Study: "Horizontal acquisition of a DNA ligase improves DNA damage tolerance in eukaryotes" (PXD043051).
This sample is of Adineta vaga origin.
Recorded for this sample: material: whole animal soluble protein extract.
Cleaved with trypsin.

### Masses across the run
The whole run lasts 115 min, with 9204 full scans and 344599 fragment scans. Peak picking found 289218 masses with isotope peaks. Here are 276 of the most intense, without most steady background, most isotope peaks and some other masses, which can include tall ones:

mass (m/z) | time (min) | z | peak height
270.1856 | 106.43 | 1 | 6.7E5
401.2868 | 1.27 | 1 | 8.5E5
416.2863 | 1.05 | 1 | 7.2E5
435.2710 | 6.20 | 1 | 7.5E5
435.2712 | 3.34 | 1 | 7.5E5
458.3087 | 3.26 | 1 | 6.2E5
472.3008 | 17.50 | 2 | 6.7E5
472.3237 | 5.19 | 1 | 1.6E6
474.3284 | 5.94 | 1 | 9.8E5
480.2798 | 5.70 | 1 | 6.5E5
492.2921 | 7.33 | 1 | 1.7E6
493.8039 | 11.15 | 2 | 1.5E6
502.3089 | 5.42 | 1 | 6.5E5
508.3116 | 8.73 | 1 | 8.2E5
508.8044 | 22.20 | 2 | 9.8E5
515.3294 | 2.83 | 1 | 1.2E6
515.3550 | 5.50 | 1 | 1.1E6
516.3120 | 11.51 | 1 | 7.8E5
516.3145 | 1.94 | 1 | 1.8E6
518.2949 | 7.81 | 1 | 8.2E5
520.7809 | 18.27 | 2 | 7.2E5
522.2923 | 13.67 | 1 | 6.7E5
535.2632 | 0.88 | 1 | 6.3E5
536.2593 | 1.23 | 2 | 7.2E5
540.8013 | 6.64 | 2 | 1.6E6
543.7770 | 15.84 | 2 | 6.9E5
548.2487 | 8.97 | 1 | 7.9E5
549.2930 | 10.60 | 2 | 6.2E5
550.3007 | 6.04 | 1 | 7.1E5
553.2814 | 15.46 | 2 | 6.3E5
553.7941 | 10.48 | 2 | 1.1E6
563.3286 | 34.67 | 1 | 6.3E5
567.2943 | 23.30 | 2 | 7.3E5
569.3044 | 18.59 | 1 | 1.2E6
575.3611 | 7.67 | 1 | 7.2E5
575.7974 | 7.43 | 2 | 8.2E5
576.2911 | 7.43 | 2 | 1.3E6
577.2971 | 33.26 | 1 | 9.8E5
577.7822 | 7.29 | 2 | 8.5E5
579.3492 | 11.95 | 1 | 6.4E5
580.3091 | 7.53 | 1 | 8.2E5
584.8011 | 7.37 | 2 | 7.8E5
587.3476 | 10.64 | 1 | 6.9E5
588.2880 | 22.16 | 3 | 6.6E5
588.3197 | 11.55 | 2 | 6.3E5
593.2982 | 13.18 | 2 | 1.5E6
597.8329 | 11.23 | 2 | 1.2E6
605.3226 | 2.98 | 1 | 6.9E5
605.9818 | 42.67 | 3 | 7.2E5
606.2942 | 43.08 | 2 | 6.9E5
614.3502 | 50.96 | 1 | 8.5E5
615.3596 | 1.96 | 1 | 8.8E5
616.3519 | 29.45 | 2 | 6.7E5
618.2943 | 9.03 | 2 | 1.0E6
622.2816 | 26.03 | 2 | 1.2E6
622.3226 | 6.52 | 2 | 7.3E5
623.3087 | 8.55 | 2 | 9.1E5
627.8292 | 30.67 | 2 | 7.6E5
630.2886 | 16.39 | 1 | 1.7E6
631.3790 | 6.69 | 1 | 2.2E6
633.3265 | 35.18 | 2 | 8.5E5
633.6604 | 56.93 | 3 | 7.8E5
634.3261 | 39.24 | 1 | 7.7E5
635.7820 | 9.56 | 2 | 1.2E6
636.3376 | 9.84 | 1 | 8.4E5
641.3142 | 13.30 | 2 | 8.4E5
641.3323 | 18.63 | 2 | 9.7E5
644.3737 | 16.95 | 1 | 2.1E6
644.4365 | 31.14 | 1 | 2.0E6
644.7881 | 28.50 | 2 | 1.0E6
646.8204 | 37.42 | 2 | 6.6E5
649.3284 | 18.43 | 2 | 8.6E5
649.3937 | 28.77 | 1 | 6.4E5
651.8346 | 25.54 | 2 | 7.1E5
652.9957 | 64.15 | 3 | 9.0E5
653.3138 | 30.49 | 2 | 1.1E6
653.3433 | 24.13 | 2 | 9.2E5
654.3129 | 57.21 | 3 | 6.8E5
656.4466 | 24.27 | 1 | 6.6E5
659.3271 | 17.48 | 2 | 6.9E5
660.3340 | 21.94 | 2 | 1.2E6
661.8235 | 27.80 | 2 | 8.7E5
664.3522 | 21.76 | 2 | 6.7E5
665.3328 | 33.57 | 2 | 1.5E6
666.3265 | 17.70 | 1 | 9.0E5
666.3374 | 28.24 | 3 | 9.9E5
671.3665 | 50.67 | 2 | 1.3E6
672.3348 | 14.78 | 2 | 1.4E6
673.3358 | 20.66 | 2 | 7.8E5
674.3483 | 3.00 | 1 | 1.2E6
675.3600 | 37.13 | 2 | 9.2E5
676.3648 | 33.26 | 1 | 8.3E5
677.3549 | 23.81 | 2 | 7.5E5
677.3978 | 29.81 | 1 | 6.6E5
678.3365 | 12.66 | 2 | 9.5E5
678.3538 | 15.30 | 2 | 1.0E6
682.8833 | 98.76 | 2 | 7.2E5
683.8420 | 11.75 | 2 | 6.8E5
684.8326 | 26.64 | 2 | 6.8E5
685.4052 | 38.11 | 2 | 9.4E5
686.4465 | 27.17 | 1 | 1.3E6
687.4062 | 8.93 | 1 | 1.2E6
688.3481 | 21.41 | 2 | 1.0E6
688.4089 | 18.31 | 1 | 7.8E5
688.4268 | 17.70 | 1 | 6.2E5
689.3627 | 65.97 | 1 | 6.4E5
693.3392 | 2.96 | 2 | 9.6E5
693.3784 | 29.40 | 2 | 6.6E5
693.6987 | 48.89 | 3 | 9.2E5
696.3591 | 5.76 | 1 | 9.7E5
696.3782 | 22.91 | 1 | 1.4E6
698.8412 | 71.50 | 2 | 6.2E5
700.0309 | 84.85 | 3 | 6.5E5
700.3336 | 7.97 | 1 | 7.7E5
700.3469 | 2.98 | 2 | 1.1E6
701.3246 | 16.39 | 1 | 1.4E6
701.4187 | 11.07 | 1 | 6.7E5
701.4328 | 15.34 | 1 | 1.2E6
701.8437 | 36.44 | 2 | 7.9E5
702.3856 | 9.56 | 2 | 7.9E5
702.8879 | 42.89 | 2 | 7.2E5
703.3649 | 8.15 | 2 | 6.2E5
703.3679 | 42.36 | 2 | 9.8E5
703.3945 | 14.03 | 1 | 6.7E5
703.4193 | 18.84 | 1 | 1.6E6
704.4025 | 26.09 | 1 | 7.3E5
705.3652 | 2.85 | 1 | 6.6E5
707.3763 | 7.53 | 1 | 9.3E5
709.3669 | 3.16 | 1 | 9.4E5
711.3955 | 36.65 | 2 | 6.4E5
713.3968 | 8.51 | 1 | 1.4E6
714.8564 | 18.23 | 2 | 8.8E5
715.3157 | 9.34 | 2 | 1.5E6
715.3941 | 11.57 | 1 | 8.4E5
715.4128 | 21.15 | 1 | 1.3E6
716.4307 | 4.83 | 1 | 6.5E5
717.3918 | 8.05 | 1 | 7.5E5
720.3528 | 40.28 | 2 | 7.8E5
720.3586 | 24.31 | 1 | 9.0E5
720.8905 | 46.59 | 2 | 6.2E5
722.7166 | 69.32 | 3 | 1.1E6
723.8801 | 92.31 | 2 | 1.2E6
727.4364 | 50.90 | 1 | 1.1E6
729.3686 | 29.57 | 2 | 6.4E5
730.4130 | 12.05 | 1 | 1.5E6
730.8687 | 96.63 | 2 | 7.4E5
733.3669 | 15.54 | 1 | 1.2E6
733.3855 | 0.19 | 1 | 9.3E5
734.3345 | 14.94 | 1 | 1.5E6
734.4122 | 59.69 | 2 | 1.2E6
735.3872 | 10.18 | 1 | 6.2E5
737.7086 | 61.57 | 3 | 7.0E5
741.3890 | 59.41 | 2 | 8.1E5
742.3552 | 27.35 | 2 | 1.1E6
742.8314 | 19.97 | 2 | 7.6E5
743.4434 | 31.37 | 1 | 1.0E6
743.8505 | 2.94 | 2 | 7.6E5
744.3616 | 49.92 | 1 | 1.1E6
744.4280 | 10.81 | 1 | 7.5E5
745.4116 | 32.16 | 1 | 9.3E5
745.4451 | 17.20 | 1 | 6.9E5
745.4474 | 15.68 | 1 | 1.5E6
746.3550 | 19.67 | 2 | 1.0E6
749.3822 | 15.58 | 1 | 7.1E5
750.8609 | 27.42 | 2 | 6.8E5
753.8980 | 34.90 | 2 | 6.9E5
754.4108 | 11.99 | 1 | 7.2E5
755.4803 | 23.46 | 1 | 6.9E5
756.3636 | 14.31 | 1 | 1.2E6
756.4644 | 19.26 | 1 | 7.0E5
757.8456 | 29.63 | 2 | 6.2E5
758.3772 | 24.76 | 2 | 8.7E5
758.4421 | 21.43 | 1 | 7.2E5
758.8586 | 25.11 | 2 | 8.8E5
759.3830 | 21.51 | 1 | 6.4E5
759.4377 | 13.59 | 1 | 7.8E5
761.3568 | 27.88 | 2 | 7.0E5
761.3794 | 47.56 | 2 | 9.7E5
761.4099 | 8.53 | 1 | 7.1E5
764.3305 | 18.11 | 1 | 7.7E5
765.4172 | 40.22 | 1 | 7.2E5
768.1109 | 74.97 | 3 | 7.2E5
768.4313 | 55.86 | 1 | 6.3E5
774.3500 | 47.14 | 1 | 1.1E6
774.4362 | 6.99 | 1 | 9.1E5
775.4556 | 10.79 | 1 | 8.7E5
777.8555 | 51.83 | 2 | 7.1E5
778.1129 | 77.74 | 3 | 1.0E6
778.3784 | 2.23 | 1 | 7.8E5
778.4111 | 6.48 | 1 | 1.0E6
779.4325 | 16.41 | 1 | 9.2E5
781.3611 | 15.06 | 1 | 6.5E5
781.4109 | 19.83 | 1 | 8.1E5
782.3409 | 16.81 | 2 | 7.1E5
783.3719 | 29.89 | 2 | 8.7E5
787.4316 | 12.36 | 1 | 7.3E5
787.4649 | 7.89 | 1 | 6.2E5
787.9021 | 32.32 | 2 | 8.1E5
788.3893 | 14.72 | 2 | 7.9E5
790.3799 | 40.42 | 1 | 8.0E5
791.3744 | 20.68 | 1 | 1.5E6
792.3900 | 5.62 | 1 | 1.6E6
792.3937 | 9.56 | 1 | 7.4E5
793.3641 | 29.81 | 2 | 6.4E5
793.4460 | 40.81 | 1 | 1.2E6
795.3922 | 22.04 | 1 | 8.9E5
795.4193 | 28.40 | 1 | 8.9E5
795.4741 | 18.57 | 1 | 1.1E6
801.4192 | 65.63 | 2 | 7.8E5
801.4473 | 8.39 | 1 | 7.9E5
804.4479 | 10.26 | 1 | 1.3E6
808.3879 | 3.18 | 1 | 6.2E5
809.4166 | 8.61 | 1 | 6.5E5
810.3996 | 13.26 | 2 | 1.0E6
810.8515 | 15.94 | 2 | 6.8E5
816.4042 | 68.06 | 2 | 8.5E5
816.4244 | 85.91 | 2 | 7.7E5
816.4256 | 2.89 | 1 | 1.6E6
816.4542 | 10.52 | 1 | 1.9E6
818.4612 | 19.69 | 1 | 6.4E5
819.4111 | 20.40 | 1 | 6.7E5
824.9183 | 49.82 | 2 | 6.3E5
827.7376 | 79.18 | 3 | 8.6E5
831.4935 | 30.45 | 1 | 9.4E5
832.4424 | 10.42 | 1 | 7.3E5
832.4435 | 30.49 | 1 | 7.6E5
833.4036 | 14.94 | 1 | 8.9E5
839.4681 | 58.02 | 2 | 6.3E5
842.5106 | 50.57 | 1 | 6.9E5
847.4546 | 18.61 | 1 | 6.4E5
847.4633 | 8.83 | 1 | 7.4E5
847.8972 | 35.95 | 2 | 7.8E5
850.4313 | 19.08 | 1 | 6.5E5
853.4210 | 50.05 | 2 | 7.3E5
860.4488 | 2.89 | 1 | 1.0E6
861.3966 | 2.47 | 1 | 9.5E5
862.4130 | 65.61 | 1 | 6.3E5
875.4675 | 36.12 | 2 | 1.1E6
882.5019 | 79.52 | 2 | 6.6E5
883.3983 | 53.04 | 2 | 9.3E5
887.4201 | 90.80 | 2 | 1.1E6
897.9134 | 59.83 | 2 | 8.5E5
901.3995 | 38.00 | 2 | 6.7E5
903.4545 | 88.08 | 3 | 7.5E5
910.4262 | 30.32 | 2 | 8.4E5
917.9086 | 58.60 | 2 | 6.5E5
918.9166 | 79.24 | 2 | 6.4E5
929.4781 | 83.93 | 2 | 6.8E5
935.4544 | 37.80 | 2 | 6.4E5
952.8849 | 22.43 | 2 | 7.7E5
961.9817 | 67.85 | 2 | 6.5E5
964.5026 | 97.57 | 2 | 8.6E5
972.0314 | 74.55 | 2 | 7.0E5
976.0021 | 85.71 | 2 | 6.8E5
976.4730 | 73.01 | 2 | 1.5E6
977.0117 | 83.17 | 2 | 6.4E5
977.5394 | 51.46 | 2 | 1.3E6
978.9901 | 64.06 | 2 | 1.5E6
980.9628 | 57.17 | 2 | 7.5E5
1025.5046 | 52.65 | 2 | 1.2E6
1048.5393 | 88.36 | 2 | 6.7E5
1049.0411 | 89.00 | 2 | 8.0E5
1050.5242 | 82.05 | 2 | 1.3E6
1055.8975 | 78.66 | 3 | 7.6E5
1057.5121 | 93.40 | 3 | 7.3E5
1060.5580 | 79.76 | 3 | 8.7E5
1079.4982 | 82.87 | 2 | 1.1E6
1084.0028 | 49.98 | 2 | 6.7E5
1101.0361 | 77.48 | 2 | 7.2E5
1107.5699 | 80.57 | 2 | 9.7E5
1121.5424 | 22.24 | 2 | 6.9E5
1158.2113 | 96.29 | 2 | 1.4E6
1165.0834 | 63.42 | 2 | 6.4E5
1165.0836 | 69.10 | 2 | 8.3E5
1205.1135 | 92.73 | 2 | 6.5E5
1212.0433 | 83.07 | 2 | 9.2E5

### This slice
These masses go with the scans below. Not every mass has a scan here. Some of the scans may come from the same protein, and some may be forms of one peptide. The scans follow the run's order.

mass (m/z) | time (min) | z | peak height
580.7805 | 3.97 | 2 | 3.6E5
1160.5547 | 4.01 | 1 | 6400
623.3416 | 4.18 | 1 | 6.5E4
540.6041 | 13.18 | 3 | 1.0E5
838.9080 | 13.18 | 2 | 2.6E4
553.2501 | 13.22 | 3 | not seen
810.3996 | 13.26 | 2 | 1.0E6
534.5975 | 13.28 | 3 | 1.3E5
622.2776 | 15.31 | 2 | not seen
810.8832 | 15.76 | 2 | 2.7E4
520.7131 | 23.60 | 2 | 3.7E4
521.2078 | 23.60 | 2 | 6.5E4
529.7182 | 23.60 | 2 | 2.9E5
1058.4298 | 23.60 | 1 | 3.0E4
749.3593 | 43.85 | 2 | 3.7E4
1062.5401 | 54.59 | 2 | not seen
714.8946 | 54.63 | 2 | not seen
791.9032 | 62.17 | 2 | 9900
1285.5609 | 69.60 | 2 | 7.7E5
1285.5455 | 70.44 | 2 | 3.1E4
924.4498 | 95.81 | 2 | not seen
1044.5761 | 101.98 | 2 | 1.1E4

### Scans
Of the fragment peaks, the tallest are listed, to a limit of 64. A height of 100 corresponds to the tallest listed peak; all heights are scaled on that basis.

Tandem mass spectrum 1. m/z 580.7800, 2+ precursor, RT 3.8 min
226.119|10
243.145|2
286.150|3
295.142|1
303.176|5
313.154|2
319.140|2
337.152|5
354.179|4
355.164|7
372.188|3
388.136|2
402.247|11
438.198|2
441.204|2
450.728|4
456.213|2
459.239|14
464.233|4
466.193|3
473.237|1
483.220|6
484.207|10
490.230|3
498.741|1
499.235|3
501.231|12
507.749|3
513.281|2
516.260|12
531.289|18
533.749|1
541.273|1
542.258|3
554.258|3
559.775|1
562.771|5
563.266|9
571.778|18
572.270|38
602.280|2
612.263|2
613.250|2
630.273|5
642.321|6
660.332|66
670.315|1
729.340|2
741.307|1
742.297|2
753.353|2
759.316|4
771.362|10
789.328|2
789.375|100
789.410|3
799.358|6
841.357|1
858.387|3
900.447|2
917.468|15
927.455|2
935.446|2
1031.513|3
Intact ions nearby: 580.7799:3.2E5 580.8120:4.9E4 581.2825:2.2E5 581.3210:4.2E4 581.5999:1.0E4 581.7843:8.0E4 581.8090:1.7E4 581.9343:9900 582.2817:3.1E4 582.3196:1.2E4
Sequence: (+42.01)-SNKEEEVQR
Confidence: 99%
Source protein: 14-3-3 domain-containing protein (BJG266_LOCUS13624, A0A814XEX3, Adineta steineri)
Fragment matches: y6 (789.375) | y5 (660.332) | precursor-NH3++ (572.270) | y4 (531.289) | precursor-H2O++ (571.778) | y7 (917.468) | y7++ (459.239) | y8++ (516.260) | b4 (501.231) | y3 (402.247) | y6-H2O (771.362) | b4-NH3 (484.207) | b3-NH3 (355.164) | b4-H2O (483.220) | y5-H2O (642.321) | b5 (630.273) | y2 (303.176) | b6 (759.316) | y7-NH3++ (450.728) | b3-H2O (354.179) | b3 (372.188) | b7 (858.387) | y8-NH3++ (507.749) | y2-NH3 (286.150) | y8 (1031.513) | b5-NH3 (613.250) | b6-NH3 (742.297) | NK internal (243.145) | EEE internal (388.136) | b5-H2O (612.263) | y4-H2O (513.281) | a5 (602.280) | y7-NH3 (900.447) | b6-H2O (741.307) | a4 (473.237) | b7-NH3 (841.357)

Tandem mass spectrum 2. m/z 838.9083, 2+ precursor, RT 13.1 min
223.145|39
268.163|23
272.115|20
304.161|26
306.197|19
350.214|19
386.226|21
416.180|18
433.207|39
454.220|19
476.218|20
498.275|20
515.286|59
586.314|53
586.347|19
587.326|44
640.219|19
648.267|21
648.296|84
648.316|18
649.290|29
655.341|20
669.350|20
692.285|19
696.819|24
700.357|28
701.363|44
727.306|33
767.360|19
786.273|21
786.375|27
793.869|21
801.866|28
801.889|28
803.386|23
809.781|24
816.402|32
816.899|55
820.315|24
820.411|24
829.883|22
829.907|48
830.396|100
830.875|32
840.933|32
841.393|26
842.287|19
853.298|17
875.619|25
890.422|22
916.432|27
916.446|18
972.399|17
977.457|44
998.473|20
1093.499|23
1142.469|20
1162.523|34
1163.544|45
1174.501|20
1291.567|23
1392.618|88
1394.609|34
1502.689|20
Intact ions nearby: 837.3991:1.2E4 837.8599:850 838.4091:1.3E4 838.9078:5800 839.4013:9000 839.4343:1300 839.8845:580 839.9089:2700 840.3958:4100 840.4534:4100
Sequence: K(+57.02)VTEANSELTNEER
Confidence: 70%
Source protein: 14-3-3 domain-containing protein (BJG266_LOCUS13624, A0A814XEX3, Adineta steineri), if the peptide is right
Fragment matches: precursor-NH3++ (830.396) | y12 (1392.618) | y5 (648.296) | b4 (515.286) | b5 (586.314) | precursor-H2O++ (829.907) | y8 (977.457) | y3 (433.207) | y10 (1162.523) | b6 (700.357) | b8 (916.432) | y2 (304.161) | y12++ (696.819) | b2-NH3 (268.163) | y11 (1291.567) | y7 (890.422) | b13 (1502.689) | y3-NH3 (416.180)

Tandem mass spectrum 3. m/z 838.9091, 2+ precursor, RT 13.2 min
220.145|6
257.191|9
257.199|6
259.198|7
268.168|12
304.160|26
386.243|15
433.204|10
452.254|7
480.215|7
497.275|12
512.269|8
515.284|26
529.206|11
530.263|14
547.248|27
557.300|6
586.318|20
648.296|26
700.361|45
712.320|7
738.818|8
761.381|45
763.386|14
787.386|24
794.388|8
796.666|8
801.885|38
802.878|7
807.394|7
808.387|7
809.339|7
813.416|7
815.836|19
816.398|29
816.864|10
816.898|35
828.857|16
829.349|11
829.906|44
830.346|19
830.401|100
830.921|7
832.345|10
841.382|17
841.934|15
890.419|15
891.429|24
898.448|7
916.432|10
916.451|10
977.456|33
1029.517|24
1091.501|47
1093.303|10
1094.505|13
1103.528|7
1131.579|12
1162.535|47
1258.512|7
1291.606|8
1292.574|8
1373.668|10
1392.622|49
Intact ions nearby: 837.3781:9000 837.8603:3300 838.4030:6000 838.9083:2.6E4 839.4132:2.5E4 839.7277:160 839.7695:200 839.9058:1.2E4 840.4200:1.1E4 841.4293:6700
Sequence: K(+57.02)VTEANSELTNEER
Confidence: 60%
Not ruled out: (+57.02)-KVTEANSELTNEER - 15%
Source protein: 14-3-3 domain-containing protein (BJG266_LOCUS13624, A0A814XEX3, Adineta steineri), if the peptide is right
Fragment matches (top candidate): precursor-NH3++ (830.401) | y12 (1392.622) | y9 (1091.501) | y10 (1162.535) | b6 (700.361) | y6 (761.381) | precursor-H2O++ (829.906) | y8 (977.456) | y4 (547.248) | y5 (648.296) | b4 (515.284) | y2 (304.160) | b7 (787.386) | b9 (1029.517) | b5 (586.318) | b3 (386.243) | y7 (890.419) | b4-H2O (497.275) | b2-NH3 (268.168) | b8 (916.432) | y3 (433.204) | b12 (1373.668) | a2 (257.199)

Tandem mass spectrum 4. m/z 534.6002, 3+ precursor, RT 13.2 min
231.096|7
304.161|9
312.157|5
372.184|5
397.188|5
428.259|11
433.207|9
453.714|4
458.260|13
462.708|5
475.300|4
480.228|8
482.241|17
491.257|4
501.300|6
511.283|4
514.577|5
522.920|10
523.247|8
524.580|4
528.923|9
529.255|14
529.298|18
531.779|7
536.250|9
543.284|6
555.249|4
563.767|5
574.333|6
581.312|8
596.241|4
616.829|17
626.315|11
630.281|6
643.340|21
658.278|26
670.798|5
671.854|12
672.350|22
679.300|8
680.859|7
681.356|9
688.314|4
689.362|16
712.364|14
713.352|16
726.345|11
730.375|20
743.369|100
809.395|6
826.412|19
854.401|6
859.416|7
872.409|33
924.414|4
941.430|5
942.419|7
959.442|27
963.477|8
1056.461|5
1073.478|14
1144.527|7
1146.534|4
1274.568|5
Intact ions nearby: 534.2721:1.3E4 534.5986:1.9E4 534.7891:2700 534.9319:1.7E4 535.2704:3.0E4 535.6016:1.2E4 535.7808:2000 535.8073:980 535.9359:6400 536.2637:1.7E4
Sequence: KVTEANSELT(-18.01)NEER
Confidence: 75%
Not ruled out: KVTEANSELTNE(-18.01)ER - 10%
Source protein: 14-3-3 domain-containing protein (BJG266_LOCUS13624, A0A814XEX3, Adineta steineri)
Fragment matches (top candidate): y6 (743.369) | y7 (872.409) | y8 (959.442) | b6 (643.340) | b7 (730.375) | b5 (529.298) | b7-NH3 (713.352) | y9 (1073.478) | precursor-NH3+++ isotope (529.255) | b7-H2O (712.364) | b4 (458.260) | b6-NH3 (626.315) | y6-NH3 (726.345) | precursor-NH3+++ (528.923) | y2 (304.161) | y3 (433.207) | y12-NH3++ (679.300) | y8++ (480.228) | y10 (1144.527) | y8-NH3 (942.419) | b8 (859.416) | TE internal (231.096) | a5 (501.300) | y5 (630.281) | y7-H2O (854.401) | y8-H2O (941.430) | y6++ (372.184) | y9-NH3 (1056.461) | y10-H2O++ (563.767) | b5-H2O (511.283)

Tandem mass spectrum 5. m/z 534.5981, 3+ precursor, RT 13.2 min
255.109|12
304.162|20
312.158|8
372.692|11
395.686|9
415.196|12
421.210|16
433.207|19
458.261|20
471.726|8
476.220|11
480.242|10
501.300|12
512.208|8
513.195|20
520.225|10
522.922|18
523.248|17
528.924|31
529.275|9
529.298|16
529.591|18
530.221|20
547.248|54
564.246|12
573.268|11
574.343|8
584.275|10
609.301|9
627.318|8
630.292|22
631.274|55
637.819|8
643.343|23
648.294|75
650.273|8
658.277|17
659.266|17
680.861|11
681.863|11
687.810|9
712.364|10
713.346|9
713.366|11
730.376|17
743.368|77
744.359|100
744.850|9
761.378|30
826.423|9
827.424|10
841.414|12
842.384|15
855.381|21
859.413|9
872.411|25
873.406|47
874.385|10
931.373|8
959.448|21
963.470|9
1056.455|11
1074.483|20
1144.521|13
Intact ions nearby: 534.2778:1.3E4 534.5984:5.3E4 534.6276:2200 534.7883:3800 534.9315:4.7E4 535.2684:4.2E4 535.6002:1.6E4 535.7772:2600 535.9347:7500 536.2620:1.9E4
Sequence: KVTEANSE(-18.01)LTNEER
Confidence: 65%
Not ruled out: KVTEANSELT(-18.01)NEER - 10%
Source protein: 14-3-3 domain-containing protein (BJG266_LOCUS13624, A0A814XEX3, Adineta steineri), if the peptide is right
Fragment matches (top candidate): y6-NH3 (744.359) | y6-H2O (743.368) | y5 (648.294) | y5-NH3 (631.274) | y4 (547.248) | precursor-NH3+++ (528.924) | y6 (761.378) | y7 (872.411) | b6 (643.343) | y5-H2O (630.292) | y8 (959.448) | y7-NH3 (855.381) | y2 (304.162) | y4-NH3 (530.221) | b4 (458.261) | y3 (433.207) | b7 (730.376) | b5 (529.298) | b8++ (421.210) | y10 (1144.521) | y3-H2O (415.196) | y10-NH3++ (564.246) | b8 (841.414) | y9-NH3 (1056.455) | b7-H2O (712.364) | y12++ (687.810) | b7-NH3 (713.346) | SE(-18.01)L internal (312.158)

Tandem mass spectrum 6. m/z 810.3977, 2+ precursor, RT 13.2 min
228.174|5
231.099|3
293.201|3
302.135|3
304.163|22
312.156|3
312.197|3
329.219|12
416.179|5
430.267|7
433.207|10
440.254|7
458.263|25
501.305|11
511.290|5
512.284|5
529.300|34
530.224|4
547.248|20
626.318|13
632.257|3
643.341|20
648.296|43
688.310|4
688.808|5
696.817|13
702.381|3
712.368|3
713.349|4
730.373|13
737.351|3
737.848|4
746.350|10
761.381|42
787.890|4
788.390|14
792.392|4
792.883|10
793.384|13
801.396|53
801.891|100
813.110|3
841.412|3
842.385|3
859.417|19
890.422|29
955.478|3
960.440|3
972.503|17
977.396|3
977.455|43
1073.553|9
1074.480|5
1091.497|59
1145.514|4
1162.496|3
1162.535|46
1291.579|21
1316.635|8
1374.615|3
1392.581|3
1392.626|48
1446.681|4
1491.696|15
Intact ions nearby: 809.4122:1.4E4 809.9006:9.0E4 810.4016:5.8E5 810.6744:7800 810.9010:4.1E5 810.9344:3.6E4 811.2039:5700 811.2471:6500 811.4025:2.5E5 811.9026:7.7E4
Sequence: KVTEANSELTNEER
Confidence: 99%
Source protein: 14-3-3 domain-containing protein (BJG266_LOCUS13624, A0A814XEX3, Adineta steineri)
Fragment matches: precursor-NH3++ (801.891) | y9 (1091.497) | precursor-H2O++ (801.396) | y12 (1392.626) | y10 (1162.535) | y8 (977.455) | y5 (648.296) | y6 (761.381) | b5 (529.300) | y7 (890.422) | b4 (458.263) | y2 (304.163) | y11 (1291.579) | b6 (643.341) | y4 (547.248) | b8 (859.417) | b9 (972.503) | y13 (1491.696) | b7 (730.373) | b6-NH3 (626.318) | y12++ (696.817) | b3 (329.219) | a5 (501.305) | y3 (433.207) | y13++ (746.350) | b10 (1073.553) | b12 (1316.635) | a4 (430.267) | b4-H2O (440.254) | b5-H2O (511.290) | y9-NH3 (1074.480) | b2 (228.174) | y12-NH3++ isotope (688.808) | y3-NH3 (416.179) | y12-NH3++ (688.310) | y13-H2O++ isotope (737.848) | y4-NH3 (530.224) | b7-NH3 (713.349) | y10-NH3 (1145.514) | TEA internal (302.135) | b8-H2O (841.412) | a7 (702.381) | y12-H2O (1374.615) | TE internal (231.099) | b9-NH3 (955.478) | b7-H2O (712.368) | y13-H2O++ (737.351) | b8-NH3 (842.385)

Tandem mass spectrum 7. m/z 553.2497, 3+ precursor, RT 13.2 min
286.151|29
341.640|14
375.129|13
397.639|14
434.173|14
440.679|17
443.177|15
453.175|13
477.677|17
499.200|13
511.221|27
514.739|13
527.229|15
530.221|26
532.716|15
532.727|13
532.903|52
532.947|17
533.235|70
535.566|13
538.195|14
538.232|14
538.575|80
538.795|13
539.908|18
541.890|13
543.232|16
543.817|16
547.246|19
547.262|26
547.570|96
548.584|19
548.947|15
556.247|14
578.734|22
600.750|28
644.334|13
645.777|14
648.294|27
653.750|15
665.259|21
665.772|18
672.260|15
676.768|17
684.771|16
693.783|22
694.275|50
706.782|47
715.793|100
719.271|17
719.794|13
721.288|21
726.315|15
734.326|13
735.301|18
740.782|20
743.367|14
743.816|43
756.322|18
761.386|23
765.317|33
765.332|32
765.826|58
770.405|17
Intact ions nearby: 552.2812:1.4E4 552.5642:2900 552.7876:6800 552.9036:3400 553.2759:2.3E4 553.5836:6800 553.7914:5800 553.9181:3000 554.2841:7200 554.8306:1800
Compared with scan 6, this peptide measures about 37.95 Da heavier. The peaks in common include scan 6's y4, y5 and y6. Shifted by that mass, divided by the ion's charge: that scan's y12++ to 715.793, y13++ to 765.317.
Sequence: KVTEANSELTNEER with a calcium ion in place of two protons (+37.947 Da) (unlocalised)
Confidence: 90%
Source protein: 14-3-3 domain-containing protein (BJG266_LOCUS13624, A0A814XEX3, Adineta steineri)
Fragment matches: y12++ (715.793) | precursor-NH3+++ (547.570) | y12-H2O++ (706.782) | y13++ (765.317) | y2-H2O (286.151) | y10++ (600.750) | y5 (648.294) | y4-NH3 (530.221) | y6 (761.386) | y11++ (665.259) | y4 (547.246) | y13-H2O++ (756.322) | b8-NH3++ (440.679) | b10++ (556.247) | y6-H2O (743.367) | y8-H2O++ (499.200)

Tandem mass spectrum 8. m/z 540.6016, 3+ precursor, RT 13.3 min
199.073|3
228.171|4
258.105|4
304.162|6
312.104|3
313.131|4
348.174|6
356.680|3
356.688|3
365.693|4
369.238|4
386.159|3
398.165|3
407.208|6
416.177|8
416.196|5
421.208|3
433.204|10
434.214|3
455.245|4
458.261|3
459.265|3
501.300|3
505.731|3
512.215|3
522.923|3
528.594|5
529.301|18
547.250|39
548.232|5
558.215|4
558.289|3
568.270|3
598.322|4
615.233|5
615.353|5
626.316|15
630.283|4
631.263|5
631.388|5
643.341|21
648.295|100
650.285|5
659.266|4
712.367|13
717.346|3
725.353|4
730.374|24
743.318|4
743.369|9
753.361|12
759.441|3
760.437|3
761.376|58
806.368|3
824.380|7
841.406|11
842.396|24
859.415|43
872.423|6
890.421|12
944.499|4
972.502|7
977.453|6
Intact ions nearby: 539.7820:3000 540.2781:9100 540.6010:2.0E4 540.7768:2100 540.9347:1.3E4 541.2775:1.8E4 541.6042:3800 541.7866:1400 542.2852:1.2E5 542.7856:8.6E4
Same neutral mass as scan 6, in a different charge state and at about the same time. Shared peaks include scan 6's b9, y2, y3, y4, y5, y6, y7 and y8.
Sequence: KVTEANSELTNEER
Confidence: 99%
Source protein: 14-3-3 domain-containing protein (BJG266_LOCUS13624, A0A814XEX3, Adineta steineri)
Fragment matches: y5 (648.295) | y6 (761.376) | b8 (859.415) | y4 (547.250) | b7 (730.374) | b8-NH3 (842.396) | b6 (643.341) | b5 (529.301) | b6-NH3 (626.316) | b7-H2O (712.367) | y7 (890.421) | b8-H2O (841.406) | y3 (433.204) | y6-H2O (743.369) | y3-NH3 (416.177) | b9 (972.502) | y8 (977.453) | y2 (304.162) | y5-NH3 (631.263) | b7++ (365.693) | b2 (228.171) | a9 (944.499) | y5-H2O (630.283) | a5 (501.300) | b7-H2O++ (356.688) | b8-H2O++ (421.208) | b4 (458.261)

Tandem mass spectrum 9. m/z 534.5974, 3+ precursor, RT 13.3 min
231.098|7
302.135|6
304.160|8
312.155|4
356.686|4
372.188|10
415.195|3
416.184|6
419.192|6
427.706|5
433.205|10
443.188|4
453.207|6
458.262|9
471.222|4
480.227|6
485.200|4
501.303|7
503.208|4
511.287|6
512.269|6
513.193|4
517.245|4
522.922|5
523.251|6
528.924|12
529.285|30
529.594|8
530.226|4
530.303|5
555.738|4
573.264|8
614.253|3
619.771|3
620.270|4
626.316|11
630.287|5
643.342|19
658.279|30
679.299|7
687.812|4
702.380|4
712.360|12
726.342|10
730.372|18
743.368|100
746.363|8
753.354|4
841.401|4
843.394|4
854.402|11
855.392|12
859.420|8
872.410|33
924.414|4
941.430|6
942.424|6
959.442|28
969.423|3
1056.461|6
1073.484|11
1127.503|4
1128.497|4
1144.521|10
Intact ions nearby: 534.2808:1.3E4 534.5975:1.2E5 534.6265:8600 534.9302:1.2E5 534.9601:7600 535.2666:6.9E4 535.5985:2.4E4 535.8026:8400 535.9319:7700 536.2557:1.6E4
Compared with scan 6, the neutral mass is about 18.01 Da lighter. The peaks in common include that scan's b4, b6, b7, b8, y2 and y3. Moved by the same mass: scan 6's y5 to 630.287, y6 to 743.368, y7 to 872.410, y8 to 959.442, y9 to 1073.484.
Sequence: KVTEANSELT(-18.01)NEER
Confidence: 90%
Source protein: 14-3-3 domain-containing protein (BJG266_LOCUS13624, A0A814XEX3, Adineta steineri)
Fragment matches: y6 (743.368) | y7 (872.410) | y8 (959.442) | b6 (643.342) | b7 (730.372) | b7-H2O (712.360) | y7-NH3 (855.392) | precursor-NH3+++ (528.924) | y9 (1073.484) | b6-NH3 (626.316) | y7-H2O (854.402) | y6++ (372.188) | y10 (1144.521) | y6-NH3 (726.342) | y3 (433.205) | b4 (458.262) | y2 (304.160) | b8 (859.420) | y12-NH3++ (679.299) | TE internal (231.098) | y8++ (480.227) | b5-H2O (511.287) | y9-NH3 (1056.461) | y8-NH3 (942.424) | b5-NH3 (512.269) | y8-H2O (941.430) | TEA internal (302.135) | y7-H2O++ (427.706) | y5 (630.287) | y10-NH3 isotope (1128.497) | y4-NH3 (530.226) | y8-H2O++ (471.222) | b8-H2O (841.401) | a7 (702.380) | y12++ (687.812) | y10-NH3 (1127.503) | b7-H2O++ (356.686) | y3-H2O (415.195)

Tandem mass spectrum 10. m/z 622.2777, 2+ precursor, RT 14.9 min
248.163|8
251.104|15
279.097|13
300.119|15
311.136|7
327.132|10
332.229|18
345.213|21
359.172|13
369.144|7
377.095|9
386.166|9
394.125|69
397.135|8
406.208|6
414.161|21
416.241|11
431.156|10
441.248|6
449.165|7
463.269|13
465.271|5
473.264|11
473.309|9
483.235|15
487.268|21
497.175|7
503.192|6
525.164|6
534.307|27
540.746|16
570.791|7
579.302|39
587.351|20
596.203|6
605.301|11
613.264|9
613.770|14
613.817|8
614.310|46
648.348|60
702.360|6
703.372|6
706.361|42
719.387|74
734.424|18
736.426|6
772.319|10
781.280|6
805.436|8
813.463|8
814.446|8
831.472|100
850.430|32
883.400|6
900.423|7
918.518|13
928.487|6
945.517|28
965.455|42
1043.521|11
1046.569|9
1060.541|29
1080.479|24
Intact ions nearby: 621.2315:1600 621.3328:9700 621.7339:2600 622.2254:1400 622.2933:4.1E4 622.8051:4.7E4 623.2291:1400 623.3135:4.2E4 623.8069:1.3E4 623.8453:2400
Sequence: YDDMANAMK(+57.02)K
Confidence: 70%
Not ruled out: YDDMANAMKK(+57.02) - 5%
Source protein: 14-3-3 domain-containing protein (BJG266_LOCUS13624, A0A814XEX3, Adineta steineri), if the peptide is right
Fragment matches (top candidate): y6 (719.387) | b3 (394.125) | y5 (648.348) | y8 (965.455) | y7 (850.430) | y4 (534.307) | y9 (1080.479) | y2 (332.229) | y9++ (540.746) | y8++ (483.235) | a2 (251.104) | y3 (463.269) | b2 (279.097) | b7 (781.280) | b5 (596.203) | b4 (525.164) | y6-NH3 (702.360)

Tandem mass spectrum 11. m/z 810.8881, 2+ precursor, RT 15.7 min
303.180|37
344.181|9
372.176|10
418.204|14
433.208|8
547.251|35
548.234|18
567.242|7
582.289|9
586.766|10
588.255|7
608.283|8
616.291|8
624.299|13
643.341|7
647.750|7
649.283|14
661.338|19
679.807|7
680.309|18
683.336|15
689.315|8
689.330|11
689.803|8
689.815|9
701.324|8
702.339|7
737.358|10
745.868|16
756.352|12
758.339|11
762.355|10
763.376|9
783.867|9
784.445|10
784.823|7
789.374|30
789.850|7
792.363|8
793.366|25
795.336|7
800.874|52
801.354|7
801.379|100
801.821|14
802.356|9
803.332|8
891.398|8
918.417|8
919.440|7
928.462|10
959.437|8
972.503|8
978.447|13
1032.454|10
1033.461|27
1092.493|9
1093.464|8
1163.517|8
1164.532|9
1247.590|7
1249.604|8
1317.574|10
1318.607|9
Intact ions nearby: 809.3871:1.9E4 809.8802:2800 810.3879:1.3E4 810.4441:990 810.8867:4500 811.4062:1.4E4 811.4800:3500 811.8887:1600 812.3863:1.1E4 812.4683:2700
Compared with scan 8, this peptide measures about 0.98 Da heavier. Shared peaks include that scan's b6, b9 and y3. Shifted by that mass: scan 8's y4 to 548.234, y5 to 649.283, y6 to 762.355, y7 to 891.398, y8 to 978.447.
Sequence: KVTEANSELTN(+0.98)EER
Confidence: 85%
Source protein: 14-3-3 domain-containing protein (BJG266_LOCUS13624, A0A814XEX3, Adineta steineri)
Fragment matches: y4 (548.234) | y5 (649.283) | y8 (978.447) | y6 (762.355) | y9 (1092.493) | y10 (1163.517) | y3 (433.208) | y7 (891.398) | b9 (972.503) | b6 (643.341)

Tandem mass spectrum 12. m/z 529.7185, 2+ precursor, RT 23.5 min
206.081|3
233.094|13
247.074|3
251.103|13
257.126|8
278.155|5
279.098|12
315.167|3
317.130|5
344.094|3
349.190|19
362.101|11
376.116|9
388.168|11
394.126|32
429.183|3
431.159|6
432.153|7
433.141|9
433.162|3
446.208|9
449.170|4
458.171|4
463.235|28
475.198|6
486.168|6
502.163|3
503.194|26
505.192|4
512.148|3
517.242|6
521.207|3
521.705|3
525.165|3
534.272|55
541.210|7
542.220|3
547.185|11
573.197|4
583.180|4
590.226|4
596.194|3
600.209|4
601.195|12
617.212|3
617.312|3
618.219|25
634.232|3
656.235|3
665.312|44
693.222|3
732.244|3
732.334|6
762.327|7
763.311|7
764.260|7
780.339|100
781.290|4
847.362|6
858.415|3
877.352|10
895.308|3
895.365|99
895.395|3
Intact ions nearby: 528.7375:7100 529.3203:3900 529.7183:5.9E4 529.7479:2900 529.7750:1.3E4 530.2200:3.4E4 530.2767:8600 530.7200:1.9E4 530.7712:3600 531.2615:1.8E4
Sequence: YDDMANAMK
Confidence: 99%
Source protein: 14-3-3 domain-containing protein (BJG266_LOCUS13624, A0A814XEX3, Adineta steineri)
Fragment matches: y7 (780.339) | y8 (895.365) | y5 (534.272) | y6 (665.312) | b3 (394.126) | y4 (463.235) | y3 (349.190) | a2 (251.103) | b2 (279.098) | DDM internal (362.101) | MANA internal (388.168) | y8-H2O (877.352) | y4-NH3 (446.208) | DDMA internal (433.141) | b3-H2O (376.116) | ANA internal (257.126) | y7-NH3 (763.311) | y7-H2O (762.327) | DMAN internal (432.153) | b7-NH3 (764.260) | y5-NH3 (517.242) | y2 (278.155) | MAN internal (317.130) | b7 (781.290) | precursor-NH3++ isotope (521.705) | precursor-NH3++ (521.207) | b6-NH3 (693.222) | DM internal (247.074) | b8-NH3 (895.308) | b4 (525.165)

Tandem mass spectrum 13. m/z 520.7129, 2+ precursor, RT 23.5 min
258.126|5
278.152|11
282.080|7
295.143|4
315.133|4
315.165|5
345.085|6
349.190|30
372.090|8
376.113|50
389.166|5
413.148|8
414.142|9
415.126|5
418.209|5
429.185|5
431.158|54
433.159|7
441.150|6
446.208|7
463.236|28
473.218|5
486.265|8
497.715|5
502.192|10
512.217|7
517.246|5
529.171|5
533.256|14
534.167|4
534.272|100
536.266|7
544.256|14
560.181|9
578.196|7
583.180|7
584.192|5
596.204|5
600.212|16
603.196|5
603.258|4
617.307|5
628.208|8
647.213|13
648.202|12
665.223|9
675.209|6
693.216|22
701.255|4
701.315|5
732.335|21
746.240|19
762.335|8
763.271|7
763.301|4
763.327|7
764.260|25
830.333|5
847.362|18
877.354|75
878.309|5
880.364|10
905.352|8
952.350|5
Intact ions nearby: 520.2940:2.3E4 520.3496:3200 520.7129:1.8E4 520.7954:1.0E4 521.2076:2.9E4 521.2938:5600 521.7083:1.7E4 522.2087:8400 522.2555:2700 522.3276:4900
Relative to scan 12, the neutral mass is about 18.01 Da lighter. Recurring here: scan 12's y2, y3, y4 and y5. Moved by the same mass: that scan's b3 to 376.113, b7 to 763.271, y7 to 762.335, y8 to 877.354.
Sequence: YDD(-18.01)MANAMK
Confidence: 65%
Not ruled out: YD(-18.01)DMANAMK - 25%
Source protein: 14-3-3 domain-containing protein (BJG266_LOCUS13624, A0A814XEX3, Adineta steineri)
Fragment matches (top candidate): y5 (534.272) | y8 (877.354) | b3 (376.113) | y3 (349.190) | y4 (463.236) | b7-NH3 (746.240) | y2 (278.152) | b5-H2O (560.181) | D(-18.01)MAN internal (414.142) | y7 (762.335) | y4-NH3 (446.208) | b5 (578.196) | b7 (763.271) | b6-NH3 (675.209) | y5-NH3 (517.246) | DD(-18.01)MA internal (415.126)

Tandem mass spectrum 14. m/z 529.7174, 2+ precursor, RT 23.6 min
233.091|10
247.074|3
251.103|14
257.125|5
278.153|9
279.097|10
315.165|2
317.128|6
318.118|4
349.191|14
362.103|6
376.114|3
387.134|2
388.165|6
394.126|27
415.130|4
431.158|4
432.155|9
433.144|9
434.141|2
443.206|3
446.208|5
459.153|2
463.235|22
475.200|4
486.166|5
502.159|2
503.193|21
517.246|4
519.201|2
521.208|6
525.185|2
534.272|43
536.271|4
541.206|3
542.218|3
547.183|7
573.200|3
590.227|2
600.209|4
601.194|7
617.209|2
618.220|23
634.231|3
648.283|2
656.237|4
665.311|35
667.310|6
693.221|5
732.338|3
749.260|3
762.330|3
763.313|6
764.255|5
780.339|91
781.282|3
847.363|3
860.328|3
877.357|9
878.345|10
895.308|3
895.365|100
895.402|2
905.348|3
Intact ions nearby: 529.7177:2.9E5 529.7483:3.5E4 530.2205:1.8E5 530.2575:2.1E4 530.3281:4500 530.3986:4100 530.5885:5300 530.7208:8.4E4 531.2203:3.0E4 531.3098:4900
The same precursor as scan 12 and at about the same time. Shared peaks include scan 12's b7, y2, y3, y4, y5, y6, y7 and y8.
Sequence: YDDMANAMK
Confidence: 99%
Source protein: 14-3-3 domain-containing protein (BJG266_LOCUS13624, A0A814XEX3, Adineta steineri)
Fragment matches: y8 (895.365) | y7 (780.339) | y5 (534.272) | y6 (665.311) | b3 (394.126) | y4 (463.235) | y3 (349.191) | a2 (251.103) | b2 (279.097) | y8-NH3 (878.345) | DMAN internal (432.155) | y8-H2O (877.357) | y2 (278.153) | MANA internal (388.165) | DDM internal (362.103) | precursor-NH3++ (521.208) | y7-NH3 (763.313) | MAN internal (317.128) | y4-NH3 (446.208) | ANA internal (257.125) | b7-NH3 (764.255) | b6-NH3 (693.221) | y5-NH3 (517.246) | DM internal (247.074) | b7 (781.282) | y7-H2O (762.330) | b3-H2O (376.114) | y6-NH3 (648.283)

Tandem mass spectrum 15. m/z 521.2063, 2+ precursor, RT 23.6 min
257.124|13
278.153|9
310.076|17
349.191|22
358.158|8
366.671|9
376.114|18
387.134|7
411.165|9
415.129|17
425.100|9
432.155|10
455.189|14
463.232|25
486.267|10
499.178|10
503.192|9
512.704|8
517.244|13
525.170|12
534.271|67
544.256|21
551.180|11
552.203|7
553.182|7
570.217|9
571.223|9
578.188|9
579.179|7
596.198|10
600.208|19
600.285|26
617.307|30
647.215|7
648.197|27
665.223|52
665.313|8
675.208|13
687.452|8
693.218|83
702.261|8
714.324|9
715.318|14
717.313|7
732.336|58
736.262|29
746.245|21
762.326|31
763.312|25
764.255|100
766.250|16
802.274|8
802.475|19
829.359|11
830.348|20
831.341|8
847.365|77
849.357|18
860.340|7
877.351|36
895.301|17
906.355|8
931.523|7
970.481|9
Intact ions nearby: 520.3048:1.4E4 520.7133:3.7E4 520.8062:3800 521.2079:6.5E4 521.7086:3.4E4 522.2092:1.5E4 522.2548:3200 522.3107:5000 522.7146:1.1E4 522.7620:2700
Sequence: unknown

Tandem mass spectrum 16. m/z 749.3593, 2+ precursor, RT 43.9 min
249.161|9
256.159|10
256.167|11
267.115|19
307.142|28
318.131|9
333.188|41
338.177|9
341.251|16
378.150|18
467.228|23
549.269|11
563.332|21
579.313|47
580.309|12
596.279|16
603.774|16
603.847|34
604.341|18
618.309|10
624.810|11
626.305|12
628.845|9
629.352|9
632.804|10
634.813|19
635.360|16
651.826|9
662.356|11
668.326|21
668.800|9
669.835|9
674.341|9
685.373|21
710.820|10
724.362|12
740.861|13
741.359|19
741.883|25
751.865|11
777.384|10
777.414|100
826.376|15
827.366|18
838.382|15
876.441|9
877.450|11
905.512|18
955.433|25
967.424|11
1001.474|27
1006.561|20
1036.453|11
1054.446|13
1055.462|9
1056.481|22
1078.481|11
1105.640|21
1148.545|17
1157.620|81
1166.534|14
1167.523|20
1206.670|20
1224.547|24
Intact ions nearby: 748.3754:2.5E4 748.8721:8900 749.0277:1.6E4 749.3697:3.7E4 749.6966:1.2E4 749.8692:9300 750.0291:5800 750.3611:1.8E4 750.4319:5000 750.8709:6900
Sequence: YSVFSHDELIC(+57.02)K
Confidence: 90%
Source protein: JmjC domain-containing protein (IZO911_LOCUS41576, A0A815NBF0, Adineta steineri)
Fragment matches: y2 (307.142) | y8 (1001.474) | y9 (1148.545) | b10++ (596.279) | y5 (662.356) | b9 (1078.481) | y6 (777.384)

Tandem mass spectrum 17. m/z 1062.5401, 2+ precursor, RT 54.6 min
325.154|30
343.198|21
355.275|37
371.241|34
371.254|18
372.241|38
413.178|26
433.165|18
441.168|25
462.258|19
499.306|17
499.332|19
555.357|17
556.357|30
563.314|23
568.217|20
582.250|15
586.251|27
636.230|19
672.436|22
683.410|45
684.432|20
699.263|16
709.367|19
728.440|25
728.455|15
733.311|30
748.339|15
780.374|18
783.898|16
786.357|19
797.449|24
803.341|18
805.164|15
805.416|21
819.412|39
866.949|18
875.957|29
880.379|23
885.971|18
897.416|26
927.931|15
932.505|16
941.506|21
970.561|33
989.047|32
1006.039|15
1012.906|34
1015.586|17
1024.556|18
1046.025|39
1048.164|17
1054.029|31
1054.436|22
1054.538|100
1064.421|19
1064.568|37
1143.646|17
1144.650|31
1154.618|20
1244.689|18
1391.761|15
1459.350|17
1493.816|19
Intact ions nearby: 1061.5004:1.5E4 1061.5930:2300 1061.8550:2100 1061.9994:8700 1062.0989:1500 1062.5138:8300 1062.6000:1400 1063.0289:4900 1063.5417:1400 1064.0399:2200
Sequence: NQVDEFFTQSSLTQKPVR
Confidence: 99%
Source protein: JmjC domain-containing protein (IZO911_LOCUS41576, A0A815NBF0, Adineta steineri)
Fragment matches: y3 (371.241) | precursor-NH3++ (1054.029) | b6 (733.311) | b3-NH3 (325.154) | b5 (586.251) | y6 (728.440) | b7 (880.379) | y10-H2O++ (563.314) | LTQ internal (343.198) | y4 (499.332) | y11 (1244.689) | y9 (1015.586) | y10 (1143.646) | y12 (1391.761)

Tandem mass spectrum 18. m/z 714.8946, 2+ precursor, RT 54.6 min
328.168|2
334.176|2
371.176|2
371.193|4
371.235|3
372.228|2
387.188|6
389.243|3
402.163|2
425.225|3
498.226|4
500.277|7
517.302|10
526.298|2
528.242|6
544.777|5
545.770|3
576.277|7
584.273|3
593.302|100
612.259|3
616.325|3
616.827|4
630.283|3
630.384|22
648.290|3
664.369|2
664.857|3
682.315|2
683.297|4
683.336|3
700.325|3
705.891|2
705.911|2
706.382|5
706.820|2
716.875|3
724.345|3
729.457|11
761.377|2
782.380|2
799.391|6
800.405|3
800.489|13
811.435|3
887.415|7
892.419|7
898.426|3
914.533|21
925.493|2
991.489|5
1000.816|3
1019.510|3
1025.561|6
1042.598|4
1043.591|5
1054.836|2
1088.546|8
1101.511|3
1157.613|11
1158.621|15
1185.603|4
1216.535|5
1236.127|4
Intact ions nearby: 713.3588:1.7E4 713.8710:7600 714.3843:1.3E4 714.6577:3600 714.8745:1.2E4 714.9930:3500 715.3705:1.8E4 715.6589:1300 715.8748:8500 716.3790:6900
Sequence: TGIDQNAVIQELK
Confidence: 65%
Not ruled out: TGIDQNVAIQELK - 10%
Fragment matches (top candidate): y5 (630.384) | y8 (914.533) | y10 isotope (1158.621) | y7 (800.489) | y6 (729.457) | y10 (1157.613) | y4 (517.302) | y4-NH3 (500.277) | y9-NH3 (1025.561) | b8 (799.391) | b4 (387.188) | precursor-NH3++ (706.382) | b7-NH3 (683.297) | b5-NH3 (498.226) | IQE internal (371.193) | y9 (1042.598) | b7 (700.325) | y3-H2O (371.235) | y3 (389.243) | b6-NH3 (612.259) | y12++ (664.369) | precursor-H2O++ (705.891) | b8-NH3 (782.380) | b7-H2O (682.315)

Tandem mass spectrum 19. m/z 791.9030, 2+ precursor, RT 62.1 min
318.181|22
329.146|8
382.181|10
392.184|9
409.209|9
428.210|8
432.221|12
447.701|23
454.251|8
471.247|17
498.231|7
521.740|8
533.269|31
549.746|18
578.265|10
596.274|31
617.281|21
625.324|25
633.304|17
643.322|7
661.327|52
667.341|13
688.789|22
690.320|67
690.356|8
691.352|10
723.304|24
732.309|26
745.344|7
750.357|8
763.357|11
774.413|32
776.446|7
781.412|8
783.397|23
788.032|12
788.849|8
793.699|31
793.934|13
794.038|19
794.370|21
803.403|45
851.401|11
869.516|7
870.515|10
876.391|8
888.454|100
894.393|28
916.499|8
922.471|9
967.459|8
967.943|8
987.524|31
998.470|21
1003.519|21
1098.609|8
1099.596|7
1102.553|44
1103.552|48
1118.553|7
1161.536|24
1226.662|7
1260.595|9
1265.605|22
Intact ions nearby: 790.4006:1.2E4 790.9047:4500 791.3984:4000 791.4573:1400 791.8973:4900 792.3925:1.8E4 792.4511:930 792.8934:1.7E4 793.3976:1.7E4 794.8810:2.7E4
Sequence: FGLYDVNLQTQER
Confidence: 99%
Source protein: Beta-glucosidase (EDS130_LOCUS15477, A0A814HSJ2, Adineta ricciae)
Fragment matches: y7 (888.454) | y5 (661.327) | y9 isotope (1103.552) | y9 (1102.553) | y6 (774.413) | y8 (987.524) | y4 (533.269) | b5 (596.274) | b3 (318.181) | y10 (1265.605) | y3 (432.221) | b5-H2O (578.265) | b8 (922.471) | LYD internal (392.184) | DVN internal (329.146) | y5-H2O (643.322)

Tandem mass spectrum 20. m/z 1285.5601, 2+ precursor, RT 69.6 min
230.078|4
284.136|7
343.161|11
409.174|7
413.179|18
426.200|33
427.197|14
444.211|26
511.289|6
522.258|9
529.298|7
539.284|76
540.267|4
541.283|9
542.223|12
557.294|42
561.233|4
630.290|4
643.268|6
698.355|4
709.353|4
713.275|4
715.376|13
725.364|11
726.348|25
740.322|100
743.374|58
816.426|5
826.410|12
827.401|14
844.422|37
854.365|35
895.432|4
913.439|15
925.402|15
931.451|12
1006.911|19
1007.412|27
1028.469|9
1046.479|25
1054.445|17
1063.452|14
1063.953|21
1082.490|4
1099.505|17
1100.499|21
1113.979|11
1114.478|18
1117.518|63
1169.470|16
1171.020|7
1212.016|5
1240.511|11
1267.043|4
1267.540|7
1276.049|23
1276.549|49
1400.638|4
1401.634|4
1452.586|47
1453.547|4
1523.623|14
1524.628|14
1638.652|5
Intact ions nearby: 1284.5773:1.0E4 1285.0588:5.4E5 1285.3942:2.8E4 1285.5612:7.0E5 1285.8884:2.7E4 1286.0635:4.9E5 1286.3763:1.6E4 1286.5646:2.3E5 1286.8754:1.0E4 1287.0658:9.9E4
Sequence: DNLTLWTSDAPDADETNPTDEH(+15.99)P
Confidence: 10%
Not ruled out: DNLTLWTSDAPDADETNP(+15.99)TDEHP - 10%; DNLTLWTSDAPDADETNPTDEHP(+15.99) - 10%
Source protein: a variant or close relative of 14-3-3 domain-containing protein (BJG266_LOCUS13624, A0A814XEX3, Adineta steineri), if the peptide is right
Fragment matches (top candidate): b5-H2O (539.284) | b10 (1117.518) | b6 (743.374) | precursor-H2O++ (1276.549) | b5 (557.294) | b7 (844.422) | b4-H2O (426.200) | y18++ (1007.412) | b4 (444.211) | b9 (1046.479) | b6-NH3 (726.348) | b10-NH3 (1100.499) | y19++ (1063.953) | y20++ (1114.478) | b10-H2O (1099.505) | b8-H2O (913.439) | b7-NH3 (827.401) | y14 (1524.628) | a6 (715.376) | b8 (931.451) | b7-H2O (826.410) | b3 (343.161) | b6-H2O (725.364) | b9-H2O (1028.469) | y21++ (1171.020) | a5 (529.298) | a7 (816.426) | b13 isotope (1401.634) | b13 (1400.638) | b2 (230.078) | b5-NH3 (540.267)

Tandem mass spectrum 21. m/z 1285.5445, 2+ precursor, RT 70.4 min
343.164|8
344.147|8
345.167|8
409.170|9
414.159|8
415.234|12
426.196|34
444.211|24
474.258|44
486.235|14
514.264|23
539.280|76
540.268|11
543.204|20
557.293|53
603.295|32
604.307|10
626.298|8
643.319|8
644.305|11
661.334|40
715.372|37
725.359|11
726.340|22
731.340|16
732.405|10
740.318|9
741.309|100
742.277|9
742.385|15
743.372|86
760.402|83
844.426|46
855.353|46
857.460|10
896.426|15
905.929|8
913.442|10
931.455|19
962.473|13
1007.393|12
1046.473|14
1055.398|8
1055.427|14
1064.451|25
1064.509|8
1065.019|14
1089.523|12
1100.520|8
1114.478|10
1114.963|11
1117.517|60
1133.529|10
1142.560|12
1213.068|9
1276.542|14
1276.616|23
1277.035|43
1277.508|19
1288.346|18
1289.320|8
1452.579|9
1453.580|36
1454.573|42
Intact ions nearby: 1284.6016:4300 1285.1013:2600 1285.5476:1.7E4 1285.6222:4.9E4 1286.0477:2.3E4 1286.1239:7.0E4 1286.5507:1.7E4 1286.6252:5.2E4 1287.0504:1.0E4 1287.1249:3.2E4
Sequence: DNLTLWTSDAPDADETNPTDEH(+15.99)P
Confidence: 15%
Not ruled out: DNLTLWTSDAPDADETNP(+15.99)TDEHP - 10%; DNLTLWTSDAPDADETNPTDEHP(+15.99) - 10%
Source protein: a variant or close relative of 14-3-3 domain-containing protein (BJG266_LOCUS13624, A0A814XEX3, Adineta steineri), if the peptide is right
Fragment matches (top candidate): b6 (743.372) | b5-H2O (539.280) | b10 (1117.517) | b5 (557.293) | b7 (844.426) | precursor-NH3++ (1277.035) | y13 isotope (1454.573) | y13 (1453.580) | b4-H2O (426.196) | b4 (444.211) | b6-NH3 (726.340) | b8 (931.455) | precursor-H2O++ (1276.542) | y9 (1055.427) | b9 (1046.473) | a10 (1089.523) | y18++ (1007.393) | b6-H2O (725.359) | b5-NH3 (540.268) | b8-H2O (913.442) | y20++ (1114.478) | b3 (343.164)

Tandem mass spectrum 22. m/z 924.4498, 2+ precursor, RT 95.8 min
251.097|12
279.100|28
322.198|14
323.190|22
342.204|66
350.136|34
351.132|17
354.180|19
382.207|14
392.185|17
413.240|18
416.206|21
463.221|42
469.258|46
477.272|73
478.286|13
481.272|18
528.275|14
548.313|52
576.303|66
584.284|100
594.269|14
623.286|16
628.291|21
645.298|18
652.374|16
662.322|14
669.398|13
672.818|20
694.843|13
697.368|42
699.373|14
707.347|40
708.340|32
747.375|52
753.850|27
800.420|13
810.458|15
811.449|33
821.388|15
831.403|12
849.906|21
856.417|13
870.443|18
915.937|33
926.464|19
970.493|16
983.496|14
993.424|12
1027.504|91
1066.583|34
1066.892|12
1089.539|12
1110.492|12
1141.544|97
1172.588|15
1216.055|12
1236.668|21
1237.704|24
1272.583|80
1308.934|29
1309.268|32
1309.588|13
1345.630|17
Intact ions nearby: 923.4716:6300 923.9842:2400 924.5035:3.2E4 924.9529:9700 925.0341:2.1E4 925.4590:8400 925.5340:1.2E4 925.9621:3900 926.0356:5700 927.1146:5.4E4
Sequence: LLDYAMNGC(+57.02)ILDFFR
Confidence: 90%
Not ruled out: ILDYAMNGC(+57.02)ILDFFR - 10%
Source protein: Beta-glucosidase (EDS130_LOCUS15477, A0A814HSJ2, Adineta ricciae)
Fragment matches (top candidate): y4 (584.284) | y9 (1141.544) | y8 (1027.504) | y10 (1272.583) | b5 (576.303) | b3 (342.204) | a5 (548.313) | y3 (469.258) | LDYA internal (463.221) | y5 (697.368) | b6 (707.347) | DYA internal (350.136) | precursor-NH3++ (915.937) | DY internal (279.100) | y12++ (753.850) | y10-NH3++ (628.291) | LDY internal (392.185) | y7 (970.493) | b7 (821.388) | y6 (810.458)

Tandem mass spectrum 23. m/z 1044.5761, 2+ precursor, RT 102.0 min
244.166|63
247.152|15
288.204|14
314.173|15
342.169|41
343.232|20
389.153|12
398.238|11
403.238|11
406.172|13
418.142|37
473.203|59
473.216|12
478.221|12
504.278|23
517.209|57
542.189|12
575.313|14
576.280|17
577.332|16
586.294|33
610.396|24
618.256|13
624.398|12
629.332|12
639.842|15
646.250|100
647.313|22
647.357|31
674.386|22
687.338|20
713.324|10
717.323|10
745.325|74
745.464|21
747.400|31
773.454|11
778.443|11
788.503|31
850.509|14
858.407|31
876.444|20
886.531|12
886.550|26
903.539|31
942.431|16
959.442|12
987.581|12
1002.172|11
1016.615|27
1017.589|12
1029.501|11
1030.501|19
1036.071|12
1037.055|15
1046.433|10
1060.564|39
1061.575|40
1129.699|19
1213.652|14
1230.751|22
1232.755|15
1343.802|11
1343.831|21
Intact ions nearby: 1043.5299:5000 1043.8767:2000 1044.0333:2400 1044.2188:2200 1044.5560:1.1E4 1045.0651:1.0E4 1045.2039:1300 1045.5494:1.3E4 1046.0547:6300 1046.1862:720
Sequence: DIC(+57.02)QEVLTLLDK(+57.02)FLVPK
Confidence: 70%
Source protein: a variant or close relative of 14-3-3 domain-containing protein (BJG266_LOCUS13624, A0A814XEX3, Adineta steineri), if the peptide is right
Fragment matches: b5 (646.250) | b6 (745.325) | y2 (244.166) | b4 (517.209) | C(+57.02)QE internal (418.142) | y7 (903.539) | y6 (788.503) | b7 (858.407) | y8 (1016.615) | y10 (1230.751) | y11 (1343.831) | y3 (343.232) | y9 (1129.699) | b8-NH3 (942.431) | y14++ (850.509) | a5 (618.256) | b8 (959.442) | precursor-NH3++ (1036.071) | b3 (389.153) | a6 (717.323)

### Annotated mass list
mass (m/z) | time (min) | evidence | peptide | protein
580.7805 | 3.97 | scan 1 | (+42.01)-SNKEEEVQR | 14-3-3 domain-containing protein (A0A814XEX3)
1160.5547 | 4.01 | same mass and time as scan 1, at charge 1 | (+42.01)-SNKEEEVQR | 14-3-3 domain-containing protein (A0A814XEX3)
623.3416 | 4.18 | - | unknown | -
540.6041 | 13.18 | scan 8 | KVTEANSELTNEER | 14-3-3 domain-containing protein (A0A814XEX3)
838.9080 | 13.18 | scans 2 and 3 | K(+57.02)VTEANSELTNEER (uncertain) | 14-3-3 domain-containing protein (A0A814XEX3), if the peptide is right
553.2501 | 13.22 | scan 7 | KVTEANSELTNEER with a calcium ion in place of two protons (+37.947 Da); the site is not settled | 14-3-3 domain-containing protein (A0A814XEX3)
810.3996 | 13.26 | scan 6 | KVTEANSELTNEER | 14-3-3 domain-containing protein (A0A814XEX3)
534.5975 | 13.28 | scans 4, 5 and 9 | KVTEANSELT(-18.01)NEER | 14-3-3 domain-containing protein (A0A814XEX3)
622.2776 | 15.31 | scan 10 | YDDMANAMK(+57.02)K (uncertain) | 14-3-3 domain-containing protein (A0A814XEX3), if the peptide is right
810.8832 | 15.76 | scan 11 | KVTEANSELTN(+0.98)EER | 14-3-3 domain-containing protein (A0A814XEX3)
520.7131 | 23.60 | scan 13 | YDD(-18.01)MANAMK (site uncertain) | 14-3-3 domain-containing protein (A0A814XEX3)
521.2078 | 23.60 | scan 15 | unknown | -
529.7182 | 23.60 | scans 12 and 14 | YDDMANAMK | 14-3-3 domain-containing protein (A0A814XEX3)
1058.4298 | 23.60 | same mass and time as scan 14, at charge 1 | YDDMANAMK | 14-3-3 domain-containing protein (A0A814XEX3)
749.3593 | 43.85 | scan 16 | YSVFSHDELIC(+57.02)K | JmjC domain-containing protein (A0A815NBF0)
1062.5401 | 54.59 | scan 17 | NQVDEFFTQSSLTQKPVR | JmjC domain-containing protein (A0A815NBF0)
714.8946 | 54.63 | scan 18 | TGIDQNAVIQELK (uncertain) | -
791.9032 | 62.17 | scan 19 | FGLYDVNLQTQER | Beta-glucosidase (A0A814HSJ2)
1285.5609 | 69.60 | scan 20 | DNLTLWTSDAPDADETNPTDEH(+15.99)P (only a guess) | a variant or close relative of 14-3-3 domain-containing protein (A0A814XEX3), if the peptide is right
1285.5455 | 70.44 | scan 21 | DNLTLWTSDAPDADETNPTDEH(+15.99)P (only a guess) | a variant or close relative of 14-3-3 domain-containing protein (A0A814XEX3), if the peptide is right
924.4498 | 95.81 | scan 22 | LLDYAMNGC(+57.02)ILDFFR | Beta-glucosidase (A0A814HSJ2)
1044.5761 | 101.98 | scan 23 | DIC(+57.02)QEVLTLLDK(+57.02)FLVPK (uncertain) | a variant or close relative of 14-3-3 domain-containing protein (A0A814XEX3), if the peptide is right

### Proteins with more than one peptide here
- Scans 1, 4, 6, 7, 8, 9, 11, 12, 13 and 14: 3 peptides of 14-3-3 domain-containing protein (BJG266_LOCUS13624, A0A814XEX3, Adineta steineri). These scans cover residues 2-10 and 20-42 of its 246 residues. Scans 2, 3, 5, 10, 20, 21 and 23 may belong here too.
- Scans 16 and 17: 2 peptides of JmjC domain-containing protein (IZO911_LOCUS41576, A0A815NBF0, Adineta steineri). These scans cover residues 261-272 and 310-327 of its 1086 residues.
- Scans 19 and 22: 2 peptides of Beta-glucosidase (EDS130_LOCUS15477, A0A814HSJ2, Adineta ricciae). These scans cover residues 285-299 and 448-460 of its 485 residues.